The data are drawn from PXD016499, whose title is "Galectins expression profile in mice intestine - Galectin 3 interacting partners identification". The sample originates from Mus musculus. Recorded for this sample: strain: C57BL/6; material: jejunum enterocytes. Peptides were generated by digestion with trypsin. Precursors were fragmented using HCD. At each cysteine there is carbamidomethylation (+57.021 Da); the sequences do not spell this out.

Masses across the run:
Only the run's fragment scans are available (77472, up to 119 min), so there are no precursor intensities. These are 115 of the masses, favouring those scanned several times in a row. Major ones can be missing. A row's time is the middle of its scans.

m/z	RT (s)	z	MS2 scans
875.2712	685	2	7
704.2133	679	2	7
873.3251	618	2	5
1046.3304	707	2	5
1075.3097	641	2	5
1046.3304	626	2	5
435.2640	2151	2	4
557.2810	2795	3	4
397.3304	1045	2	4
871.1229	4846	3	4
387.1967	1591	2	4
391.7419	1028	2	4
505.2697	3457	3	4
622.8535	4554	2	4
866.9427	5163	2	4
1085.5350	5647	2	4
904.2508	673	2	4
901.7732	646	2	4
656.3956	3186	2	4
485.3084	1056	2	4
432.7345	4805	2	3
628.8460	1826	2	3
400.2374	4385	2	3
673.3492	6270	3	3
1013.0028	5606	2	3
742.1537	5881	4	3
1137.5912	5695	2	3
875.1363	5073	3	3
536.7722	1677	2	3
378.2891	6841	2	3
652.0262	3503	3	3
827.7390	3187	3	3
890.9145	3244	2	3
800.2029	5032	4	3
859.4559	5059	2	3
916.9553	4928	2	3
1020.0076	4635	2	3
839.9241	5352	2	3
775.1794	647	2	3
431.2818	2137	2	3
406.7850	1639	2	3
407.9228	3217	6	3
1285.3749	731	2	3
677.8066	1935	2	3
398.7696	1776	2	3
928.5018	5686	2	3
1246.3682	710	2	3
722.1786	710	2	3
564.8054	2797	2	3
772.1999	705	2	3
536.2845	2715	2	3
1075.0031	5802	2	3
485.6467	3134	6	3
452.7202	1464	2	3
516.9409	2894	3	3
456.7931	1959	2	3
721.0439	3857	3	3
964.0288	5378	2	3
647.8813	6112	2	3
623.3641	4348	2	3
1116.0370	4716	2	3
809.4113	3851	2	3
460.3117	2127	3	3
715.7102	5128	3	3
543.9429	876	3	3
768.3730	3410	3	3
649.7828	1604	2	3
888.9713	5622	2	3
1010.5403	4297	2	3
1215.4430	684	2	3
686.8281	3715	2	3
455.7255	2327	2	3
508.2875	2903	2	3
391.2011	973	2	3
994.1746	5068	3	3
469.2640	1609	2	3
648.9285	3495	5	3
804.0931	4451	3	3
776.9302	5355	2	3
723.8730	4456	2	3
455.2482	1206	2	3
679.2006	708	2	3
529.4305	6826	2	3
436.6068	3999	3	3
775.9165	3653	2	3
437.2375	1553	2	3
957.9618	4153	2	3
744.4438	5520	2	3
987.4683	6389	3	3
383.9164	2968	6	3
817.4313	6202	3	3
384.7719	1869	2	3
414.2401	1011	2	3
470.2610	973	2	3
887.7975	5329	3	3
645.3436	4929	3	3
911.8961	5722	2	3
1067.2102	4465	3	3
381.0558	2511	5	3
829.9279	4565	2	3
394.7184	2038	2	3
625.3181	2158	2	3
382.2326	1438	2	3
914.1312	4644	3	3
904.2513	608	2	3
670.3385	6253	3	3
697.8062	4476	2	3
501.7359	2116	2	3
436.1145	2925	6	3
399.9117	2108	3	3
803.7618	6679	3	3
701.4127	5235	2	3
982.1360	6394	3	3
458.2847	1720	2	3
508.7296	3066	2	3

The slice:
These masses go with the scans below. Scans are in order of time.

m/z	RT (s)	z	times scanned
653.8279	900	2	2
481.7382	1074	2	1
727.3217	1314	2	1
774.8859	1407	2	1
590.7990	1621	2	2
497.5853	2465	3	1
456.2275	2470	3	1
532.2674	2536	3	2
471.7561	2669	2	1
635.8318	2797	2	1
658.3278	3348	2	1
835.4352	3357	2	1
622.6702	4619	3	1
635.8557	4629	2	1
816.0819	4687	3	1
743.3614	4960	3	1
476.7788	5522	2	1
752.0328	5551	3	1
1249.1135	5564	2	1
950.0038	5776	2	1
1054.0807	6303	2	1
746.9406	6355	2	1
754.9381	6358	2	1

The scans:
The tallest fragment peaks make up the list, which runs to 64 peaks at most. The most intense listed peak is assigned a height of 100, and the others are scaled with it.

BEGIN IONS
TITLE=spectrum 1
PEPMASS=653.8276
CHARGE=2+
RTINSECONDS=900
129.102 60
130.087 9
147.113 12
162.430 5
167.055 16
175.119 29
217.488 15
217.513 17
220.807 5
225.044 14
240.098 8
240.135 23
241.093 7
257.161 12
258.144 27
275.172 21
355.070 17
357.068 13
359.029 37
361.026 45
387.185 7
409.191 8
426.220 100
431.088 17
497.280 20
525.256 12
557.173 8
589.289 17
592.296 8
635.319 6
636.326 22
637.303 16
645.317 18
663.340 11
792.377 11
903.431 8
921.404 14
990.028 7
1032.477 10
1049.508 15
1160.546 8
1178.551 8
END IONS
First choice: KEKEEASTEQK
ID confidence: 0.99
Explained peaks: 147.113 (y1), 275.172 (y2), 592.296 (y5), 663.340 (y6), 792.377 (y7), 921.404 (y8), 1049.508 (y9), 525.256 (y9++), 1178.551 (y10), 258.144 (b2), 903.431 (b8), 1032.477 (b9), 1160.546 (b10), 129.102 (y1-H2O), 130.087 (y1-NH3), 257.161 (y2-H2O), 387.185 (y3-NH3), 240.135 (b2-H2O), 497.280 (b4-H2O), 645.317 (p-NH3++)

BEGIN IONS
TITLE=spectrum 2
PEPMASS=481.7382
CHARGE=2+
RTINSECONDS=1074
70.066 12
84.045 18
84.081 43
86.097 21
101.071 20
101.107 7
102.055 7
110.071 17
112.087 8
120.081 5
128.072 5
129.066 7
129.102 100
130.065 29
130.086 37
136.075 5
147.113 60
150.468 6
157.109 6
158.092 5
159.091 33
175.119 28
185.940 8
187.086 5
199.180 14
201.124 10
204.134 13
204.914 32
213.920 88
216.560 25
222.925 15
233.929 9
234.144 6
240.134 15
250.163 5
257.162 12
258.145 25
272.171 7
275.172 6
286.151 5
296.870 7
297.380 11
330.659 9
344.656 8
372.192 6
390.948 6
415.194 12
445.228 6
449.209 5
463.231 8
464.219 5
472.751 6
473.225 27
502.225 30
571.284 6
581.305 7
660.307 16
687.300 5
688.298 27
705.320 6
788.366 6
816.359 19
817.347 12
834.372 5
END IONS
First choice: REESWQK
ID confidence: 0.95
Explained peaks: 147.113 (y1), 275.172 (y2), 286.151 (b2), 415.194 (b3), 502.225 (b4), 688.298 (b5), 344.656 (b5++), 816.359 (b6), 129.102 (y1-H2O), 130.086 (y1-NH3), 257.162 (y2-H2O), 258.145 (y2-NH3), 788.366 (y6-H2O), 660.307 (a5), 473.225 (p-NH3++), 84.045 (imm. E-H2O), 84.081 (imm. K-NH3), 101.071 (imm. Q), 101.107 (imm. K), 102.055 (imm. E), 112.087 (imm. R-NH3), 159.091 (imm. W)

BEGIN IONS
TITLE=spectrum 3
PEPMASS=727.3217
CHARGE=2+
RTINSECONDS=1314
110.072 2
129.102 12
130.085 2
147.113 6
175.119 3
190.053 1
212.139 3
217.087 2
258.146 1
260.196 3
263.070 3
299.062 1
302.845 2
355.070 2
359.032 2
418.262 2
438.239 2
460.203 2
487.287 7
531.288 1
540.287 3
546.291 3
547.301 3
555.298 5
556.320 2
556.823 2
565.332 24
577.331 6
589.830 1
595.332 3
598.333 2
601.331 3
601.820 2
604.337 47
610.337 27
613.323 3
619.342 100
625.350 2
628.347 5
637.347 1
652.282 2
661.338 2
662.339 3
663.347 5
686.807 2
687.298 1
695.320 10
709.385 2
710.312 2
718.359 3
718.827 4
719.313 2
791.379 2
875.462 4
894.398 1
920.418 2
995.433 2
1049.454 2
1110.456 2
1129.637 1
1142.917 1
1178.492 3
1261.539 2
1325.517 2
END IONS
First choice: KM[Oxidation]EEEEDESALK
ID confidence: 0.90
Explained peaks: 147.113 (y1), 260.196 (y2), 418.262 (y4), 547.301 (y5), 662.339 (y6), 791.379 (y7), 920.418 (y8), 1049.454 (y9), 1178.492 (y10), 1325.517 (y11), 129.102 (y1-H2O), 130.085 (y1-NH3), 1261.539 (y11-CH4SO), 212.139 (b2-CH4SO), 695.320 (p-CH4SO++)

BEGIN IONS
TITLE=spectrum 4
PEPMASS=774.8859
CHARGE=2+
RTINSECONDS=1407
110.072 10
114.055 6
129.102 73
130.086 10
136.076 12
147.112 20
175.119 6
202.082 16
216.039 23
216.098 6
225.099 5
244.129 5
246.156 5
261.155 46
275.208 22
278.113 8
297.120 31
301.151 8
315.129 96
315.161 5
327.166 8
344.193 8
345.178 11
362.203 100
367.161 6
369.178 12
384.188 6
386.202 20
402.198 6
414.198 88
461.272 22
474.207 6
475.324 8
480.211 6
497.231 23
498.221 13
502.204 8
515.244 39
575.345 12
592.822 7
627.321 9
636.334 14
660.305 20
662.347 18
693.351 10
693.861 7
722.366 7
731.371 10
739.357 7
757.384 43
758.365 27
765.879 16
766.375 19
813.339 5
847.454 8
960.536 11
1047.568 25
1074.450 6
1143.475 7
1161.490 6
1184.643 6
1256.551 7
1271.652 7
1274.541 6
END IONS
First choice: YNSHSLENESIKK
ID confidence: 0.99
Explained peaks: 147.112 (y1), 275.208 (y2), 475.324 (y4), 847.454 (y7), 960.536 (y8), 1047.568 (y9), 1184.643 (y10), 592.822 (y10++), 1271.652 (y11), 636.334 (y11++), 693.351 (y12++), 278.113 (b2), 502.204 (b4), 1074.450 (b9), 1161.490 (b10), 129.102 (y1-H2O), 130.086 (y1-NH3), 627.321 (y11-H2O++), 1143.475 (b10-H2O), 1256.551 (b11-H2O), 474.207 (a4), 765.879 (p-H2O++), 766.375 (p-NH3++), 110.072 (imm. H), 136.076 (imm. Y)

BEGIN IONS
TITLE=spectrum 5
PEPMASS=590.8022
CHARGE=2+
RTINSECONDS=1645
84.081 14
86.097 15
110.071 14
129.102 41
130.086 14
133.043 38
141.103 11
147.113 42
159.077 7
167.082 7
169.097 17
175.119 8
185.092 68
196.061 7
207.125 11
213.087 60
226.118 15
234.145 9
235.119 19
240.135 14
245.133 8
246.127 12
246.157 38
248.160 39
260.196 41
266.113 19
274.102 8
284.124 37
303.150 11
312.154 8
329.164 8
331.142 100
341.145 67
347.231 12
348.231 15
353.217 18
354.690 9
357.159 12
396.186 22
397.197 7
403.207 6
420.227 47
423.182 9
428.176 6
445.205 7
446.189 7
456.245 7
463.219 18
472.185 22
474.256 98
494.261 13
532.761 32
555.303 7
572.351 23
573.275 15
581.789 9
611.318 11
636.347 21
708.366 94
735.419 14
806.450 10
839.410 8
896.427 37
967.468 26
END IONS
First choice: TGDTAVFKDAR
ID confidence: 0.90
Explained peaks: 175.119 (y1), 246.157 (y2), 636.347 (y5), 735.419 (y6), 806.450 (y7), 159.077 (b2), 274.102 (b3), 446.189 (b5), 428.176 (b5-H2O), 581.789 (p-H2O++), 84.081 (imm. K-NH3)
Looks chimeric with: DPAGMPHPETK, 2+, precursor 590.28. Ions: 147.113 (y1), 213.087 (b2), 248.160 (y2), 284.124 (b3), 341.145 (b4), 472.185 (b5), 474.256 (y4), 611.318 (y5), 708.366 (y6), 839.410 (y7), 896.427 (y8), 967.468 (y9)

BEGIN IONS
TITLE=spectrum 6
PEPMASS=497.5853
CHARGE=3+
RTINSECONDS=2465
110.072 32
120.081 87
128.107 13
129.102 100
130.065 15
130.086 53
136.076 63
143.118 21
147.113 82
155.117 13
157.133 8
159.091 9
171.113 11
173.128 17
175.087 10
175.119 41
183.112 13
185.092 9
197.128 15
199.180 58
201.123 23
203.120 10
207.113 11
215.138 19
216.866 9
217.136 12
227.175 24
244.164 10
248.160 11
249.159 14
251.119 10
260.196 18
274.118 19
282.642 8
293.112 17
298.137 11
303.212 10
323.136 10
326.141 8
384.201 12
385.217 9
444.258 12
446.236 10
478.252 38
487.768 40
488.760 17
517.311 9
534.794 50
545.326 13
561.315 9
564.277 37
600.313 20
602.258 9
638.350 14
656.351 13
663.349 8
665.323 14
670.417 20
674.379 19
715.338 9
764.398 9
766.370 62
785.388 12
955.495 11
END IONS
First choice: GSFMLGLETHDRK
ID confidence: 0.99
Explained peaks: 147.113 (y1), 303.212 (y2), 656.351 (y5), 785.388 (y6), 955.495 (y8), 478.252 (y8++), 534.794 (y9++), 600.313 (y10++), 129.102 (y1-H2O), 130.086 (y1-NH3), 274.118 (b3-H2O), 110.072 (imm. H), 120.081 (imm. F)

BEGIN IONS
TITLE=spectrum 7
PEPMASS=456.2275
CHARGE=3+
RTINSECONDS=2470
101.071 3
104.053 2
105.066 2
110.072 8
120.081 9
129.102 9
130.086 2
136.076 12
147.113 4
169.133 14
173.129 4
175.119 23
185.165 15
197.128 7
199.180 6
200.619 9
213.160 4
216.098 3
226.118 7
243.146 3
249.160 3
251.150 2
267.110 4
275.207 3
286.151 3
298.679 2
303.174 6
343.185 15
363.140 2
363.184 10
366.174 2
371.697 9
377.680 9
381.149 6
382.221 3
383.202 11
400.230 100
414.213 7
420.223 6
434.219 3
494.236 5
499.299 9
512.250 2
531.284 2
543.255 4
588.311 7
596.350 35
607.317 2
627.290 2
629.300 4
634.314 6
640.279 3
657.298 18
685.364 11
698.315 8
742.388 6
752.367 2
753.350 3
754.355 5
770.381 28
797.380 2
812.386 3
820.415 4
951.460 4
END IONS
First choice: none found
A peptide near this m/z would explain some peaks: YLHENLPVPQR, 3+, precursor 455.91. Ions: 175.119 (y1), 400.230 (y3), 414.213 (b3), 499.299 (y4), 543.255 (b4), 596.350 (y5), 657.298 (b5), 770.381 (b6)

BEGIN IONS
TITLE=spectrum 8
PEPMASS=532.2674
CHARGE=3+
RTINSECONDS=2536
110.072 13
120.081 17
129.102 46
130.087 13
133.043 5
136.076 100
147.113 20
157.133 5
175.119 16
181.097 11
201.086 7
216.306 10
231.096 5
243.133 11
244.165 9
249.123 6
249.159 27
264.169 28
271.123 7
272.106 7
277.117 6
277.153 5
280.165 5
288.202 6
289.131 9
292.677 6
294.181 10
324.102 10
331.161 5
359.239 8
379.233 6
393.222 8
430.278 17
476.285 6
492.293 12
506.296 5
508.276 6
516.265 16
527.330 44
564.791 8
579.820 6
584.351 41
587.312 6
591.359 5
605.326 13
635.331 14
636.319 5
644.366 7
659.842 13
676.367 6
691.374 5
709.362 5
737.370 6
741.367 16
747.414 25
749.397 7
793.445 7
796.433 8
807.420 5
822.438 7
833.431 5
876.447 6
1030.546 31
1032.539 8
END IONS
First choice: EEYPDKNQVVFAR
ID confidence: 0.90
Explained peaks: 175.119 (y1), 393.222 (y3), 492.293 (y4), 591.359 (y5), 587.312 (y10++), 659.842 (y11-H2O++), 231.096 (a2), 120.081 (imm. F), 136.076 (imm. Y)

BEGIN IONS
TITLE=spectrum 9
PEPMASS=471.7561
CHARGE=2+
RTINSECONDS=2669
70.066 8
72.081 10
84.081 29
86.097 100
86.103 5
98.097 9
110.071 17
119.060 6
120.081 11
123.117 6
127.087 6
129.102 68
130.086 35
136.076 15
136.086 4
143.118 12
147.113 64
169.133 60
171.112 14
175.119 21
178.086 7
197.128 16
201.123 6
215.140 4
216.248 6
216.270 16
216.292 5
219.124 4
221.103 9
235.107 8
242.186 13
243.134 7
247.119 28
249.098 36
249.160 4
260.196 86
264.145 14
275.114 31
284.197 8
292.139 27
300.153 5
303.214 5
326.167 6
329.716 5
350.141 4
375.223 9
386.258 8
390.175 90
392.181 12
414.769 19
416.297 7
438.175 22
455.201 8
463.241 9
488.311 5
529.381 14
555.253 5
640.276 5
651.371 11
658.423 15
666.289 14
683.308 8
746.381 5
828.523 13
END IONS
First choice: [Delta:H(2)C(2)]-QHYIDLK
ID confidence: 0.70
Runners-up: other - 0.30
Explained peaks: 147.113 (y1), 260.196 (y2), 375.223 (y3), 488.311 (y4), 651.371 (y5), 292.139 (b2), 455.201 (b3), 683.308 (b5), 129.102 (y1-H2O), 130.086 (y1-NH3), 242.186 (y2-H2O), 275.114 (b2-NH3), 438.175 (b3-NH3), 666.289 (b5-NH3), 127.087 (a1), 264.145 (a2), 463.241 (p-NH3++), 392.181 (int YID), 84.081 (imm. K-NH3), 86.097 (imm. L/I), 110.071 (imm. H), 136.076 (imm. Y)

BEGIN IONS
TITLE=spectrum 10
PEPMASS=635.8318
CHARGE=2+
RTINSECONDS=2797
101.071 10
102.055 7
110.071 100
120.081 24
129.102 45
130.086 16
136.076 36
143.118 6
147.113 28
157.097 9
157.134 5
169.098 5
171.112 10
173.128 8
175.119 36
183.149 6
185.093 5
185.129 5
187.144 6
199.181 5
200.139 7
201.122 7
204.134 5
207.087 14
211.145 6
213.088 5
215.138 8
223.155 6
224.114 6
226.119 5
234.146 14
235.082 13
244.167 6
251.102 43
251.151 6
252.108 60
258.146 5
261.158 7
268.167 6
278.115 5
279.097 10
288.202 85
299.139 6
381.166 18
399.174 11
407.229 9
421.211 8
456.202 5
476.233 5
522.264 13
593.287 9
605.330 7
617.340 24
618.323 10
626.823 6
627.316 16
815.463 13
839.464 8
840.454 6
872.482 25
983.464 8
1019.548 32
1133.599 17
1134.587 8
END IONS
First choice: HNFGPITTDIR
ID confidence: 0.99
Explained peaks: 175.119 (y1), 288.202 (y2), 605.330 (y5), 815.463 (y7), 872.482 (y8), 1019.548 (y9), 1133.599 (y10), 252.108 (b2), 399.174 (b3), 456.202 (b4), 983.464 (b9), 235.082 (b2-NH3), 381.166 (b3-H2O), 224.114 (a2), 626.823 (p-H2O++), 627.316 (p-NH3++), 183.149 (int PI-CO), 187.144 (int IT-CO), 211.145 (int PI), 215.138 (int IT), 268.167 (int GPI), 110.071 (imm. H), 120.081 (imm. F)

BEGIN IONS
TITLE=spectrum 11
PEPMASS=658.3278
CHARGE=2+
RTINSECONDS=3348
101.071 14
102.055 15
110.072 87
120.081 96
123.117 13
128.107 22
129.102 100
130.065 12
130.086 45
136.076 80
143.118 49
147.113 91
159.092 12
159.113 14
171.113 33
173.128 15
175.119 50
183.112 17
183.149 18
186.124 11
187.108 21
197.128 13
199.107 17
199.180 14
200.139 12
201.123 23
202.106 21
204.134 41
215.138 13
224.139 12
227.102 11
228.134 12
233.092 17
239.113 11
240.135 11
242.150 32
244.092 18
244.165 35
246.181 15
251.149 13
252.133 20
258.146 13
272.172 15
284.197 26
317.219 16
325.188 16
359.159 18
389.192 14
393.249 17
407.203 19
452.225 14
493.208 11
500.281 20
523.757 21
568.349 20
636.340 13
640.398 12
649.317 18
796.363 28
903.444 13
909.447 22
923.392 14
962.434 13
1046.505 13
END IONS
First choice: [Acetyl]-LNHLCGADFVK
ID confidence: 0.70
Runners-up: other - 0.30
Explained peaks: 147.113 (y1), 246.181 (y2), 393.249 (y3), 636.340 (y6), 796.363 (y7), 909.447 (y8), 1046.505 (y9), 523.757 (y9++), 407.203 (b3), 129.102 (y1-H2O), 130.086 (y1-NH3), 252.133 (b2-H2O), 389.192 (b3-H2O), 128.107 (a1), 242.150 (a2), 649.317 (p-H2O++), 244.092 (int GAD), 110.072 (imm. H), 120.081 (imm. F)

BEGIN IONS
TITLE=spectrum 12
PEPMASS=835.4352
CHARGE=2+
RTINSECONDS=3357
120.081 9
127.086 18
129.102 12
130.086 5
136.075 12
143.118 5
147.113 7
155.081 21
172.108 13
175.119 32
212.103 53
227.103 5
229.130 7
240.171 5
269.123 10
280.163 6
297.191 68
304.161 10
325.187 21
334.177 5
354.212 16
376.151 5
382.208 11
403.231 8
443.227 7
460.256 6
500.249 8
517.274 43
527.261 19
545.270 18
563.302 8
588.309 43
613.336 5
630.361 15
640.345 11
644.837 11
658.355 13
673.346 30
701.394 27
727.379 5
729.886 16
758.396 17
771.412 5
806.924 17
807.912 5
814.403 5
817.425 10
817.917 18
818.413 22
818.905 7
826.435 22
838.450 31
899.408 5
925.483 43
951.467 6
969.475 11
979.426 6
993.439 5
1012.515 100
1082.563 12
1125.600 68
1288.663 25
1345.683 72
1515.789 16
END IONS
First choice: GPGLGYLSSHIANVER
ID confidence: 0.99
Explained peaks: 175.119 (y1), 304.161 (y2), 403.231 (y3), 517.274 (y4), 588.309 (y5), 701.394 (y6), 838.450 (y7), 925.483 (y8), 1012.515 (y9), 1125.600 (y10), 563.302 (y10++), 1288.663 (y11), 644.837 (y11++), 1345.683 (y12), 673.346 (y12++), 729.886 (y13++), 1515.789 (y14), 758.396 (y14++), 806.924 (y15++), 155.081 (b2), 212.103 (b3), 325.187 (b4), 382.208 (b5), 545.270 (b6), 658.355 (b7), 969.475 (b10), 1082.563 (b11), 500.249 (y4-NH3), 527.261 (b6-H2O), 640.345 (b7-H2O), 727.379 (b8-H2O), 814.403 (b9-H2O), 951.467 (b10-H2O), 127.086 (a2), 297.191 (a4), 354.212 (a5), 630.361 (a7), 826.435 (p-H2O++), 334.177 (int LGY), 136.075 (imm. Y)

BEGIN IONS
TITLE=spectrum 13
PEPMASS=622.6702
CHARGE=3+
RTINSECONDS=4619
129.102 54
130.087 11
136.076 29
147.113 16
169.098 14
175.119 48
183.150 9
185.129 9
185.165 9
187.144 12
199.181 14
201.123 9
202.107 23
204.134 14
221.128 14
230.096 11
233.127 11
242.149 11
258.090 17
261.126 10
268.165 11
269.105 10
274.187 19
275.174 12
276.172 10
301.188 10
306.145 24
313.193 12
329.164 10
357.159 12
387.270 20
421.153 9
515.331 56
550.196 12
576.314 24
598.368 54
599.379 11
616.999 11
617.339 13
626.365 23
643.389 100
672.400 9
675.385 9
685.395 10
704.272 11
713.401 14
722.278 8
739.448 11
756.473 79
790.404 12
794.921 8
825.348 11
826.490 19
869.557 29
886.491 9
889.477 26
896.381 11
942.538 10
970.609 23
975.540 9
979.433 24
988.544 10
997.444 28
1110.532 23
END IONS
First choice: KFPYCEATLLQQLVR
ID confidence: 0.99
Explained peaks: 175.119 (y1), 274.187 (y2), 387.270 (y3), 515.331 (y4), 643.389 (y5), 756.473 (y6), 869.557 (y7), 970.609 (y8), 276.172 (b2), 997.444 (b8), 1110.532 (b9), 626.365 (y5-NH3), 739.448 (y6-NH3), 979.433 (b8-H2O), 616.999 (p-NH3+++), 233.127 (int PY-CO), 242.149 (int LQ), 261.126 (int PY), 421.153 (int PYC), 550.196 (int PYCE), 722.278 (int PYCEAT), 136.076 (imm. Y), 617.339 (p-NH3+++ 13C)

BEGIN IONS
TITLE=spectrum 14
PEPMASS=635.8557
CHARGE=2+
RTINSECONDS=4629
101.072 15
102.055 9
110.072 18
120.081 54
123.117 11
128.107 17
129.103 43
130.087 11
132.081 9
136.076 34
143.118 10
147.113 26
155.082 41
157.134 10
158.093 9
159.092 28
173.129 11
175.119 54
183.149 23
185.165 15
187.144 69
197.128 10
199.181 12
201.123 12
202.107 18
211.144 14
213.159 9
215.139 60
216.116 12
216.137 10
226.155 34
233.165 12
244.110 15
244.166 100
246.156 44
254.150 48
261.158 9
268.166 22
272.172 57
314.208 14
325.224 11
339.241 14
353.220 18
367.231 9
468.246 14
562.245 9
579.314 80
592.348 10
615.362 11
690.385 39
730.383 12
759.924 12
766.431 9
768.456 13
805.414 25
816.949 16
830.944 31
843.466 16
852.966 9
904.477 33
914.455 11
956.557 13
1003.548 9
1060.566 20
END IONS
First choice: IPGVVDGEFLPK
ID confidence: 0.99
Explained peaks: 147.113 (y1), 244.166 (y2), 690.385 (y6), 805.414 (y7), 904.477 (y8), 1003.548 (y9), 1060.566 (y10), 579.314 (y11++), 211.144 (b2), 268.166 (b3), 367.231 (b4), 914.455 (b9), 129.103 (y1-H2O), 130.087 (y1-NH3), 226.155 (y2-H2O), 339.241 (y3-H2O), 183.149 (a2), 254.150 (int PGV), 353.220 (int PGVV), 468.246 (int PGVVD), 102.055 (imm. E), 120.081 (imm. F)

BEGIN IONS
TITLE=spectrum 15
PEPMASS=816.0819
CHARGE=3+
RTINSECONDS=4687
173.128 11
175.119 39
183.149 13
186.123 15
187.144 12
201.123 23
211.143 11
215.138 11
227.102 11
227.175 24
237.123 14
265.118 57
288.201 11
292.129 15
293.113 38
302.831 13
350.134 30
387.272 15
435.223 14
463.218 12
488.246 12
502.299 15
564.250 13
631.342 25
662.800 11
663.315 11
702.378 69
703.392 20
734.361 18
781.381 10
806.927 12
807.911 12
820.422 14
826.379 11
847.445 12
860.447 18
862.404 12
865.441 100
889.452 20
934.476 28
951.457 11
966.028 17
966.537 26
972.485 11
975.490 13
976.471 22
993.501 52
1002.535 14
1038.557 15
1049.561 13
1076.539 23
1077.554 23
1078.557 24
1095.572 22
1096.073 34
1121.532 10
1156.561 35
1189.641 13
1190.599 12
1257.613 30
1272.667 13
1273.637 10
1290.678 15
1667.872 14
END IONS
First choice: YEGLMGKPSILTYQYAEDVIR
ID confidence: 0.99
Explained peaks: 175.119 (y1), 288.201 (y2), 387.272 (y3), 502.299 (y4), 631.342 (y5), 702.378 (y6), 865.441 (y7), 993.501 (y8), 1156.561 (y9), 1257.613 (y10), 1667.872 (y14), 1077.554 (y19++), 293.113 (b2), 350.134 (b3), 463.218 (b4), 1076.539 (b10), 1189.641 (b11), 1290.678 (b12), 975.490 (y8-H2O), 976.471 (y8-NH3), 488.246 (y8-H2O++), 1272.667 (b12-H2O), 1273.637 (b12-NH3), 265.118 (a2), 435.223 (a4), 173.128 (int SI-CO), 186.123 (int GK), 187.144 (int LT-CO), 201.123 (int SI), 215.138 (int LT), 227.175 (int IL), 292.129 (int YQ)

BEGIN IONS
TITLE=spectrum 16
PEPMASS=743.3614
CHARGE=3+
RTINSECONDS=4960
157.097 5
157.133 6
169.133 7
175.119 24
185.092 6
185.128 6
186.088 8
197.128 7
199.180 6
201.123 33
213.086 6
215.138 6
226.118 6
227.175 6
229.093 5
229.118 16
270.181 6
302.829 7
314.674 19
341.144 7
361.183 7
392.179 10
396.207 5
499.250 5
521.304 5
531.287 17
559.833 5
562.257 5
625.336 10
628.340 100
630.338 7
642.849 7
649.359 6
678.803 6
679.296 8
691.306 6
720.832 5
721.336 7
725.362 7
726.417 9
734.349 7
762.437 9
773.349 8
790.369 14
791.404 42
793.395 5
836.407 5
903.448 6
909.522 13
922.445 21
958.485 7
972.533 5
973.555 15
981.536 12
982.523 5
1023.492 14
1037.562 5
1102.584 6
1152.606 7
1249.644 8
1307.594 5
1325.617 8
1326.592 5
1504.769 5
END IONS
First choice: DLYANNVLSGGTTMYPGIADR
ID confidence: 0.99
Explained peaks: 175.119 (y1), 361.183 (y3), 531.287 (y5), 628.340 (y6), 314.674 (y6++), 791.404 (y7), 396.207 (y7++), 922.445 (y8), 1023.492 (y9), 1325.617 (y13), 229.118 (b2), 392.179 (b3), 691.306 (b6), 790.369 (b7), 903.448 (b8), 1307.594 (y13-H2O), 773.349 (b7-NH3), 201.123 (a2), 186.088 (int AN), 229.093 (int NN)
Looks chimeric with: IAGQLKDPGTPDQFLQNFLK, 3+, precursor 744.07. Ions: 185.128 (b2), 521.304 (y4), 726.417 (b7), 909.522 (y7), 981.536 (b10), 1152.606 (y9), 1504.769 (y13)

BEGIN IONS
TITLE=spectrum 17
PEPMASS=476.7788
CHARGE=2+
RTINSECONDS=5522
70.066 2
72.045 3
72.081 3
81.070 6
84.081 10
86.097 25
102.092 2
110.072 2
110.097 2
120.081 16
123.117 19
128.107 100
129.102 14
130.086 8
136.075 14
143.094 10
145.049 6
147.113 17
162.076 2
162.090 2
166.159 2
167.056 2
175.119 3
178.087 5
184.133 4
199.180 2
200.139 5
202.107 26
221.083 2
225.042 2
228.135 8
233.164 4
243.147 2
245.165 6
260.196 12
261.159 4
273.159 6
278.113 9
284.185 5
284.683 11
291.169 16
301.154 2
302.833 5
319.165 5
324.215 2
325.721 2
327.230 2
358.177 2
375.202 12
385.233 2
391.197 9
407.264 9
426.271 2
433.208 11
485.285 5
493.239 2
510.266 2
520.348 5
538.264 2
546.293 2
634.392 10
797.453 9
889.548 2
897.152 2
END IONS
First choice: [Acetyl]-LYNLFLK
ID confidence: 0.90
Explained peaks: 147.113 (y1), 260.196 (y2), 407.264 (y3), 520.348 (y4), 634.392 (y5), 797.453 (y6), 319.165 (b2), 433.208 (b3), 546.293 (b4), 129.102 (y1-H2O), 130.086 (y1-NH3), 301.154 (b2-H2O), 128.107 (a1), 291.169 (a2), 200.139 (int NL-CO), 228.135 (int NL), 233.164 (int LF-CO), 261.159 (int LF), 278.113 (int YN), 375.202 (int NLF), 391.197 (int YNL), 538.264 (int YNLF), 84.081 (imm. K-NH3), 86.097 (imm. L/I), 120.081 (imm. F), 136.075 (imm. Y)

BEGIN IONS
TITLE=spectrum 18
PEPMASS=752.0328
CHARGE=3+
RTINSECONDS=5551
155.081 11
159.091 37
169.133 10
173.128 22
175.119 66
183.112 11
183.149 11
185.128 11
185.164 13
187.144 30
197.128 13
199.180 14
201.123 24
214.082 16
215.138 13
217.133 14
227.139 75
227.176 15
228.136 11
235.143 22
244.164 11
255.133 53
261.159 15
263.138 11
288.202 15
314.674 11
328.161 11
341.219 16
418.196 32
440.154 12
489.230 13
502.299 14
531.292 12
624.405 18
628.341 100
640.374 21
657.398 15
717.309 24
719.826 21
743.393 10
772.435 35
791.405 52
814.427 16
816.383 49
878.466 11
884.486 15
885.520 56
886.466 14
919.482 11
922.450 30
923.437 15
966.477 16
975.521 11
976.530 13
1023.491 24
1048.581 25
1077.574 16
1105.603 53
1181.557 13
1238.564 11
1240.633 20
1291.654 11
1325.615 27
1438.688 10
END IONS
Relative to scan 16, the neutral mass is about 26.01 Da heavier. Shared peaks include scan 16's y1, y5, y6, y6++, y7, y8, y9 and y13. Moved by the same mass: scan 16's b2 to 255.133, b3 to 418.196, b6 to 717.309, b7 to 816.383.
First choice: [Delta:H(2)C(2)]-DLYANNVLSGGTTMYPGIADR
ID confidence: 0.85
Runners-up: other - 0.15
Explained peaks: 175.119 (y1), 531.292 (y5), 628.341 (y6), 314.674 (y6++), 791.405 (y7), 922.450 (y8), 1023.491 (y9), 1181.557 (y11), 1238.564 (y12), 1325.615 (y13), 1438.688 (y14), 255.133 (b2), 418.196 (b3), 489.230 (b4), 717.309 (b6), 816.383 (b7), 227.139 (a2), 155.081 (int PG), 173.128 (int LS-CO), 183.112 (int LS-H2O), 185.128 (int IA), 201.123 (int LS), 328.161 (int NNV)

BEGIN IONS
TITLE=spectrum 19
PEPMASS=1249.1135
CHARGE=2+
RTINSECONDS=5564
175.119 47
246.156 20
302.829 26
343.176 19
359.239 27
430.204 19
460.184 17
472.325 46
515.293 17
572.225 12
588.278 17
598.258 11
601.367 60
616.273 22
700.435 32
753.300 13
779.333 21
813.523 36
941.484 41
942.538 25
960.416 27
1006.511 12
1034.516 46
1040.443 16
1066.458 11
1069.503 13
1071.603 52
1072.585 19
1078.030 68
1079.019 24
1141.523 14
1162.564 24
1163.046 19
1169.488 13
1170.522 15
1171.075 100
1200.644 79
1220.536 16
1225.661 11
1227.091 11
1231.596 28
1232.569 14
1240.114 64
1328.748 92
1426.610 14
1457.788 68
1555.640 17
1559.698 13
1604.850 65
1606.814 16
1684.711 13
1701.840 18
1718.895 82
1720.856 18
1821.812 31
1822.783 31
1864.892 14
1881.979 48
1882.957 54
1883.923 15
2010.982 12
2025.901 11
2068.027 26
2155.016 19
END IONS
First choice: GVWSGEYNFEKEEELVELLAR
ID confidence: 0.99
Explained peaks: 175.119 (y1), 246.156 (y2), 359.239 (y3), 472.325 (y4), 601.367 (y5), 700.435 (y6), 813.523 (y7), 1071.603 (y9), 1200.644 (y10), 1328.748 (y11), 1457.788 (y12), 1604.850 (y13), 1718.895 (y14), 1881.979 (y15), 941.484 (y15++), 2010.982 (y16), 2068.027 (y17), 1034.516 (y17++), 1078.030 (y18++), 1171.075 (y19++), 343.176 (b3), 430.204 (b4), 616.273 (b6), 779.333 (b7), 1040.443 (b9), 1169.488 (b10), 1426.610 (b12), 1684.711 (b14), 2025.901 (b17), 1069.503 (y18-NH3++), 1162.564 (y19-NH3++), 598.258 (b6-H2O), 588.278 (a6), 1240.114 (p-H2O++), 460.184 (int WSGE)

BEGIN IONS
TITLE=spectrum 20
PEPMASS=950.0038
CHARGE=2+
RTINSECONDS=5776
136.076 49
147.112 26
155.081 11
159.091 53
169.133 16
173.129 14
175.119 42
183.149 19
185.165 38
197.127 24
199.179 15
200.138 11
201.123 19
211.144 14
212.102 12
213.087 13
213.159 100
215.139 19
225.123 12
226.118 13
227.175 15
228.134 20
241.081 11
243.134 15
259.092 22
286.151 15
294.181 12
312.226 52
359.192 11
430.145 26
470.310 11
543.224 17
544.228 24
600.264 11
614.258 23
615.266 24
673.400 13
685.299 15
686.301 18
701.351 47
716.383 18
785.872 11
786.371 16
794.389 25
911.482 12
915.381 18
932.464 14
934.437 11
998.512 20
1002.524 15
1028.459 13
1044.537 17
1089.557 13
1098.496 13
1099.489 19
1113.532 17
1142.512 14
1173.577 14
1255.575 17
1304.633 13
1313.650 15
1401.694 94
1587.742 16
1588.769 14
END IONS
First choice: VLVWPMEFSHWLNLK
ID confidence: 0.99
Explained peaks: 147.112 (y1), 673.400 (y5), 1304.633 (y10), 1401.694 (y11), 701.351 (y11++), 794.389 (y12++), 213.159 (b2), 312.226 (b3), 785.872 (y12-NH3++), 185.165 (a2), 159.091 (imm. W), 786.371 (y12-NH3++ 13C)

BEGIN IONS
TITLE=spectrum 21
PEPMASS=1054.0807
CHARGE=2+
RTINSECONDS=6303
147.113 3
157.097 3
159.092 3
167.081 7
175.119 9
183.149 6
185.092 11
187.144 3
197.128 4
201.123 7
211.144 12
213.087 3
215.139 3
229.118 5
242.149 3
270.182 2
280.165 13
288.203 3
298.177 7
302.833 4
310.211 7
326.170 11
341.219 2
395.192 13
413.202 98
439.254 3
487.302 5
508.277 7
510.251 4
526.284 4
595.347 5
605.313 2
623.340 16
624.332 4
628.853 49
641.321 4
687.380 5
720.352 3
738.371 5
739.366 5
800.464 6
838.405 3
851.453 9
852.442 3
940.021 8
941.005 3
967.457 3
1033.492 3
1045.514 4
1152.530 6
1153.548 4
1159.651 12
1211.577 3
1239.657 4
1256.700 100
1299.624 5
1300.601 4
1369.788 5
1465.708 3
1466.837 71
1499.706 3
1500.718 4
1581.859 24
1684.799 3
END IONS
First choice: DLPSLDPLPPYVLAEAQLR
ID confidence: 0.99
Explained peaks: 175.119 (y1), 288.203 (y2), 487.302 (y4), 687.380 (y6), 800.464 (y7), 1159.651 (y10), 1256.700 (y11), 628.853 (y11++), 1369.788 (y12), 1466.837 (y13), 1581.859 (y14), 940.021 (y17++), 229.118 (b2), 326.170 (b3), 413.202 (b4), 526.284 (b5), 641.321 (b6), 738.371 (b7), 851.453 (b8), 1239.657 (y11-NH3), 395.192 (b4-H2O), 508.277 (b5-H2O), 720.352 (b7-H2O), 201.123 (a2), 298.177 (a3), 157.097 (int PS-CO), 167.081 (int PS-H2O), 183.149 (int LP-CO), 185.092 (int PS), 211.144 (int LP), 213.087 (int DP), 242.149 (int QL), 439.254 (int LDPL), 623.340 (int PSLDPL)

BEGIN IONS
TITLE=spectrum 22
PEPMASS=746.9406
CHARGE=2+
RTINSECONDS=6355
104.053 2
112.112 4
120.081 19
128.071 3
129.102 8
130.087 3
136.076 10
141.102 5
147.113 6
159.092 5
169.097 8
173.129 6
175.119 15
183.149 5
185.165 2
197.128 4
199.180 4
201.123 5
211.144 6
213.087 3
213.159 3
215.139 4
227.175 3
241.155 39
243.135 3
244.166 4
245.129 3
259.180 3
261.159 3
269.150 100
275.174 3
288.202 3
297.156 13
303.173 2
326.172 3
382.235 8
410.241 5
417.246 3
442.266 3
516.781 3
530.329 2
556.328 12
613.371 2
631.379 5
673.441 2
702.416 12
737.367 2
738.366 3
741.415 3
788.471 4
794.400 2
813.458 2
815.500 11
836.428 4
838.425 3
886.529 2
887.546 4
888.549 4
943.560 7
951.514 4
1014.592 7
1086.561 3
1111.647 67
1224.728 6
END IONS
First choice: [Delta:H(2)C(2)]-LEIPAQLATLLER
ID confidence: 0.85
Runners-up: other - 0.15
Explained peaks: 175.119 (y1), 417.246 (y3), 530.329 (y4), 631.379 (y5), 702.416 (y6), 815.500 (y7), 943.560 (y8), 1014.592 (y9), 1111.647 (y10), 556.328 (y10++), 1224.728 (y11), 269.150 (b2), 382.235 (b3), 613.371 (y5-H2O), 112.112 (a1), 241.155 (a2), 141.102 (int PA-CO), 169.097 (int PA), 183.149 (int IP-CO), 197.128 (int TL-H2O), 199.180 (int LL-CO), 211.144 (int IP), 215.139 (int TL), 227.175 (int LL), 243.135 (int EI), 297.156 (int PAQ), 410.241 (int IPAQ)

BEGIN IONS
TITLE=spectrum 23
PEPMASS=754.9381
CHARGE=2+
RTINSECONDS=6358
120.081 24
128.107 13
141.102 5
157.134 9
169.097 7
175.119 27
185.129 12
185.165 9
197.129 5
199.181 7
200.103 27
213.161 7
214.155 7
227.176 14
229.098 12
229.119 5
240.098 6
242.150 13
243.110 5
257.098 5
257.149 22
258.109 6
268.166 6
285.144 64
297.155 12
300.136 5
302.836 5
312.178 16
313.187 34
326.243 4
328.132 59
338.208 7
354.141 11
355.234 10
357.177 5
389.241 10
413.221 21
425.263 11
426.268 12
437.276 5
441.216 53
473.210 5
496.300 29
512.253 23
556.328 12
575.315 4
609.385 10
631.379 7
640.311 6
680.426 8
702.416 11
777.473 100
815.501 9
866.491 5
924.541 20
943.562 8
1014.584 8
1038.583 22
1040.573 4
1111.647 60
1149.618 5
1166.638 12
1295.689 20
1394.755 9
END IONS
Relative to scan 22, the neutral mass is about 15.99 Da heavier. Recurring here: scan 22's y1, y5, y6, y7, y8, y10 and y10++. Shifted by that mass: scan 22's b2 to 285.144.
First choice: [Acetyl]-LEIPAQLATLLER
ID confidence: 0.80
Runners-up: other - 0.20
Explained peaks: 175.119 (y1), 631.379 (y5), 702.416 (y6), 815.501 (y7), 943.562 (y8), 1111.647 (y10), 556.328 (y10++), 285.144 (b2), 128.107 (a1), 257.149 (a2), 297.155 (int PAQ), 313.187 (int AQL)

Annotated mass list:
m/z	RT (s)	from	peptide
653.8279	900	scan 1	KEKEEASTEQK
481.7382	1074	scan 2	REESWQK
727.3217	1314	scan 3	KM[Oxidation]EEEEDESALK
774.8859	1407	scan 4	YNSHSLENESIKK
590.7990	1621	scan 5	TGDTAVFKDAR
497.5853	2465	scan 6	GSFMLGLETHDRK
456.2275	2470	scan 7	unknown
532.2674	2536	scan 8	EEYPDKNQVVFAR
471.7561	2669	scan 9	[Delta:H(2)C(2)]-QHYIDLK (uncertain)
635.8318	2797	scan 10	HNFGPITTDIR
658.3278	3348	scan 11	[Acetyl]-LNHLCGADFVK (uncertain)
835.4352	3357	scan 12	GPGLGYLSSHIANVER
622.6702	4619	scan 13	KFPYCEATLLQQLVR
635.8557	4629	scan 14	IPGVVDGEFLPK
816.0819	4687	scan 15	YEGLMGKPSILTYQYAEDVIR
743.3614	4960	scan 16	DLYANNVLSGGTTMYPGIADR
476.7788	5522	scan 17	[Acetyl]-LYNLFLK
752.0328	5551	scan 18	[Delta:H(2)C(2)]-DLYANNVLSGGTTMYPGIADR
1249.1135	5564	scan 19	GVWSGEYNFEKEEELVELLAR
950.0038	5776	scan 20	VLVWPMEFSHWLNLK
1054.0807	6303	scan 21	DLPSLDPLPPYVLAEAQLR
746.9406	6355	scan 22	[Delta:H(2)C(2)]-LEIPAQLATLLER
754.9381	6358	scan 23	[Acetyl]-LEIPAQLATLLER (uncertain)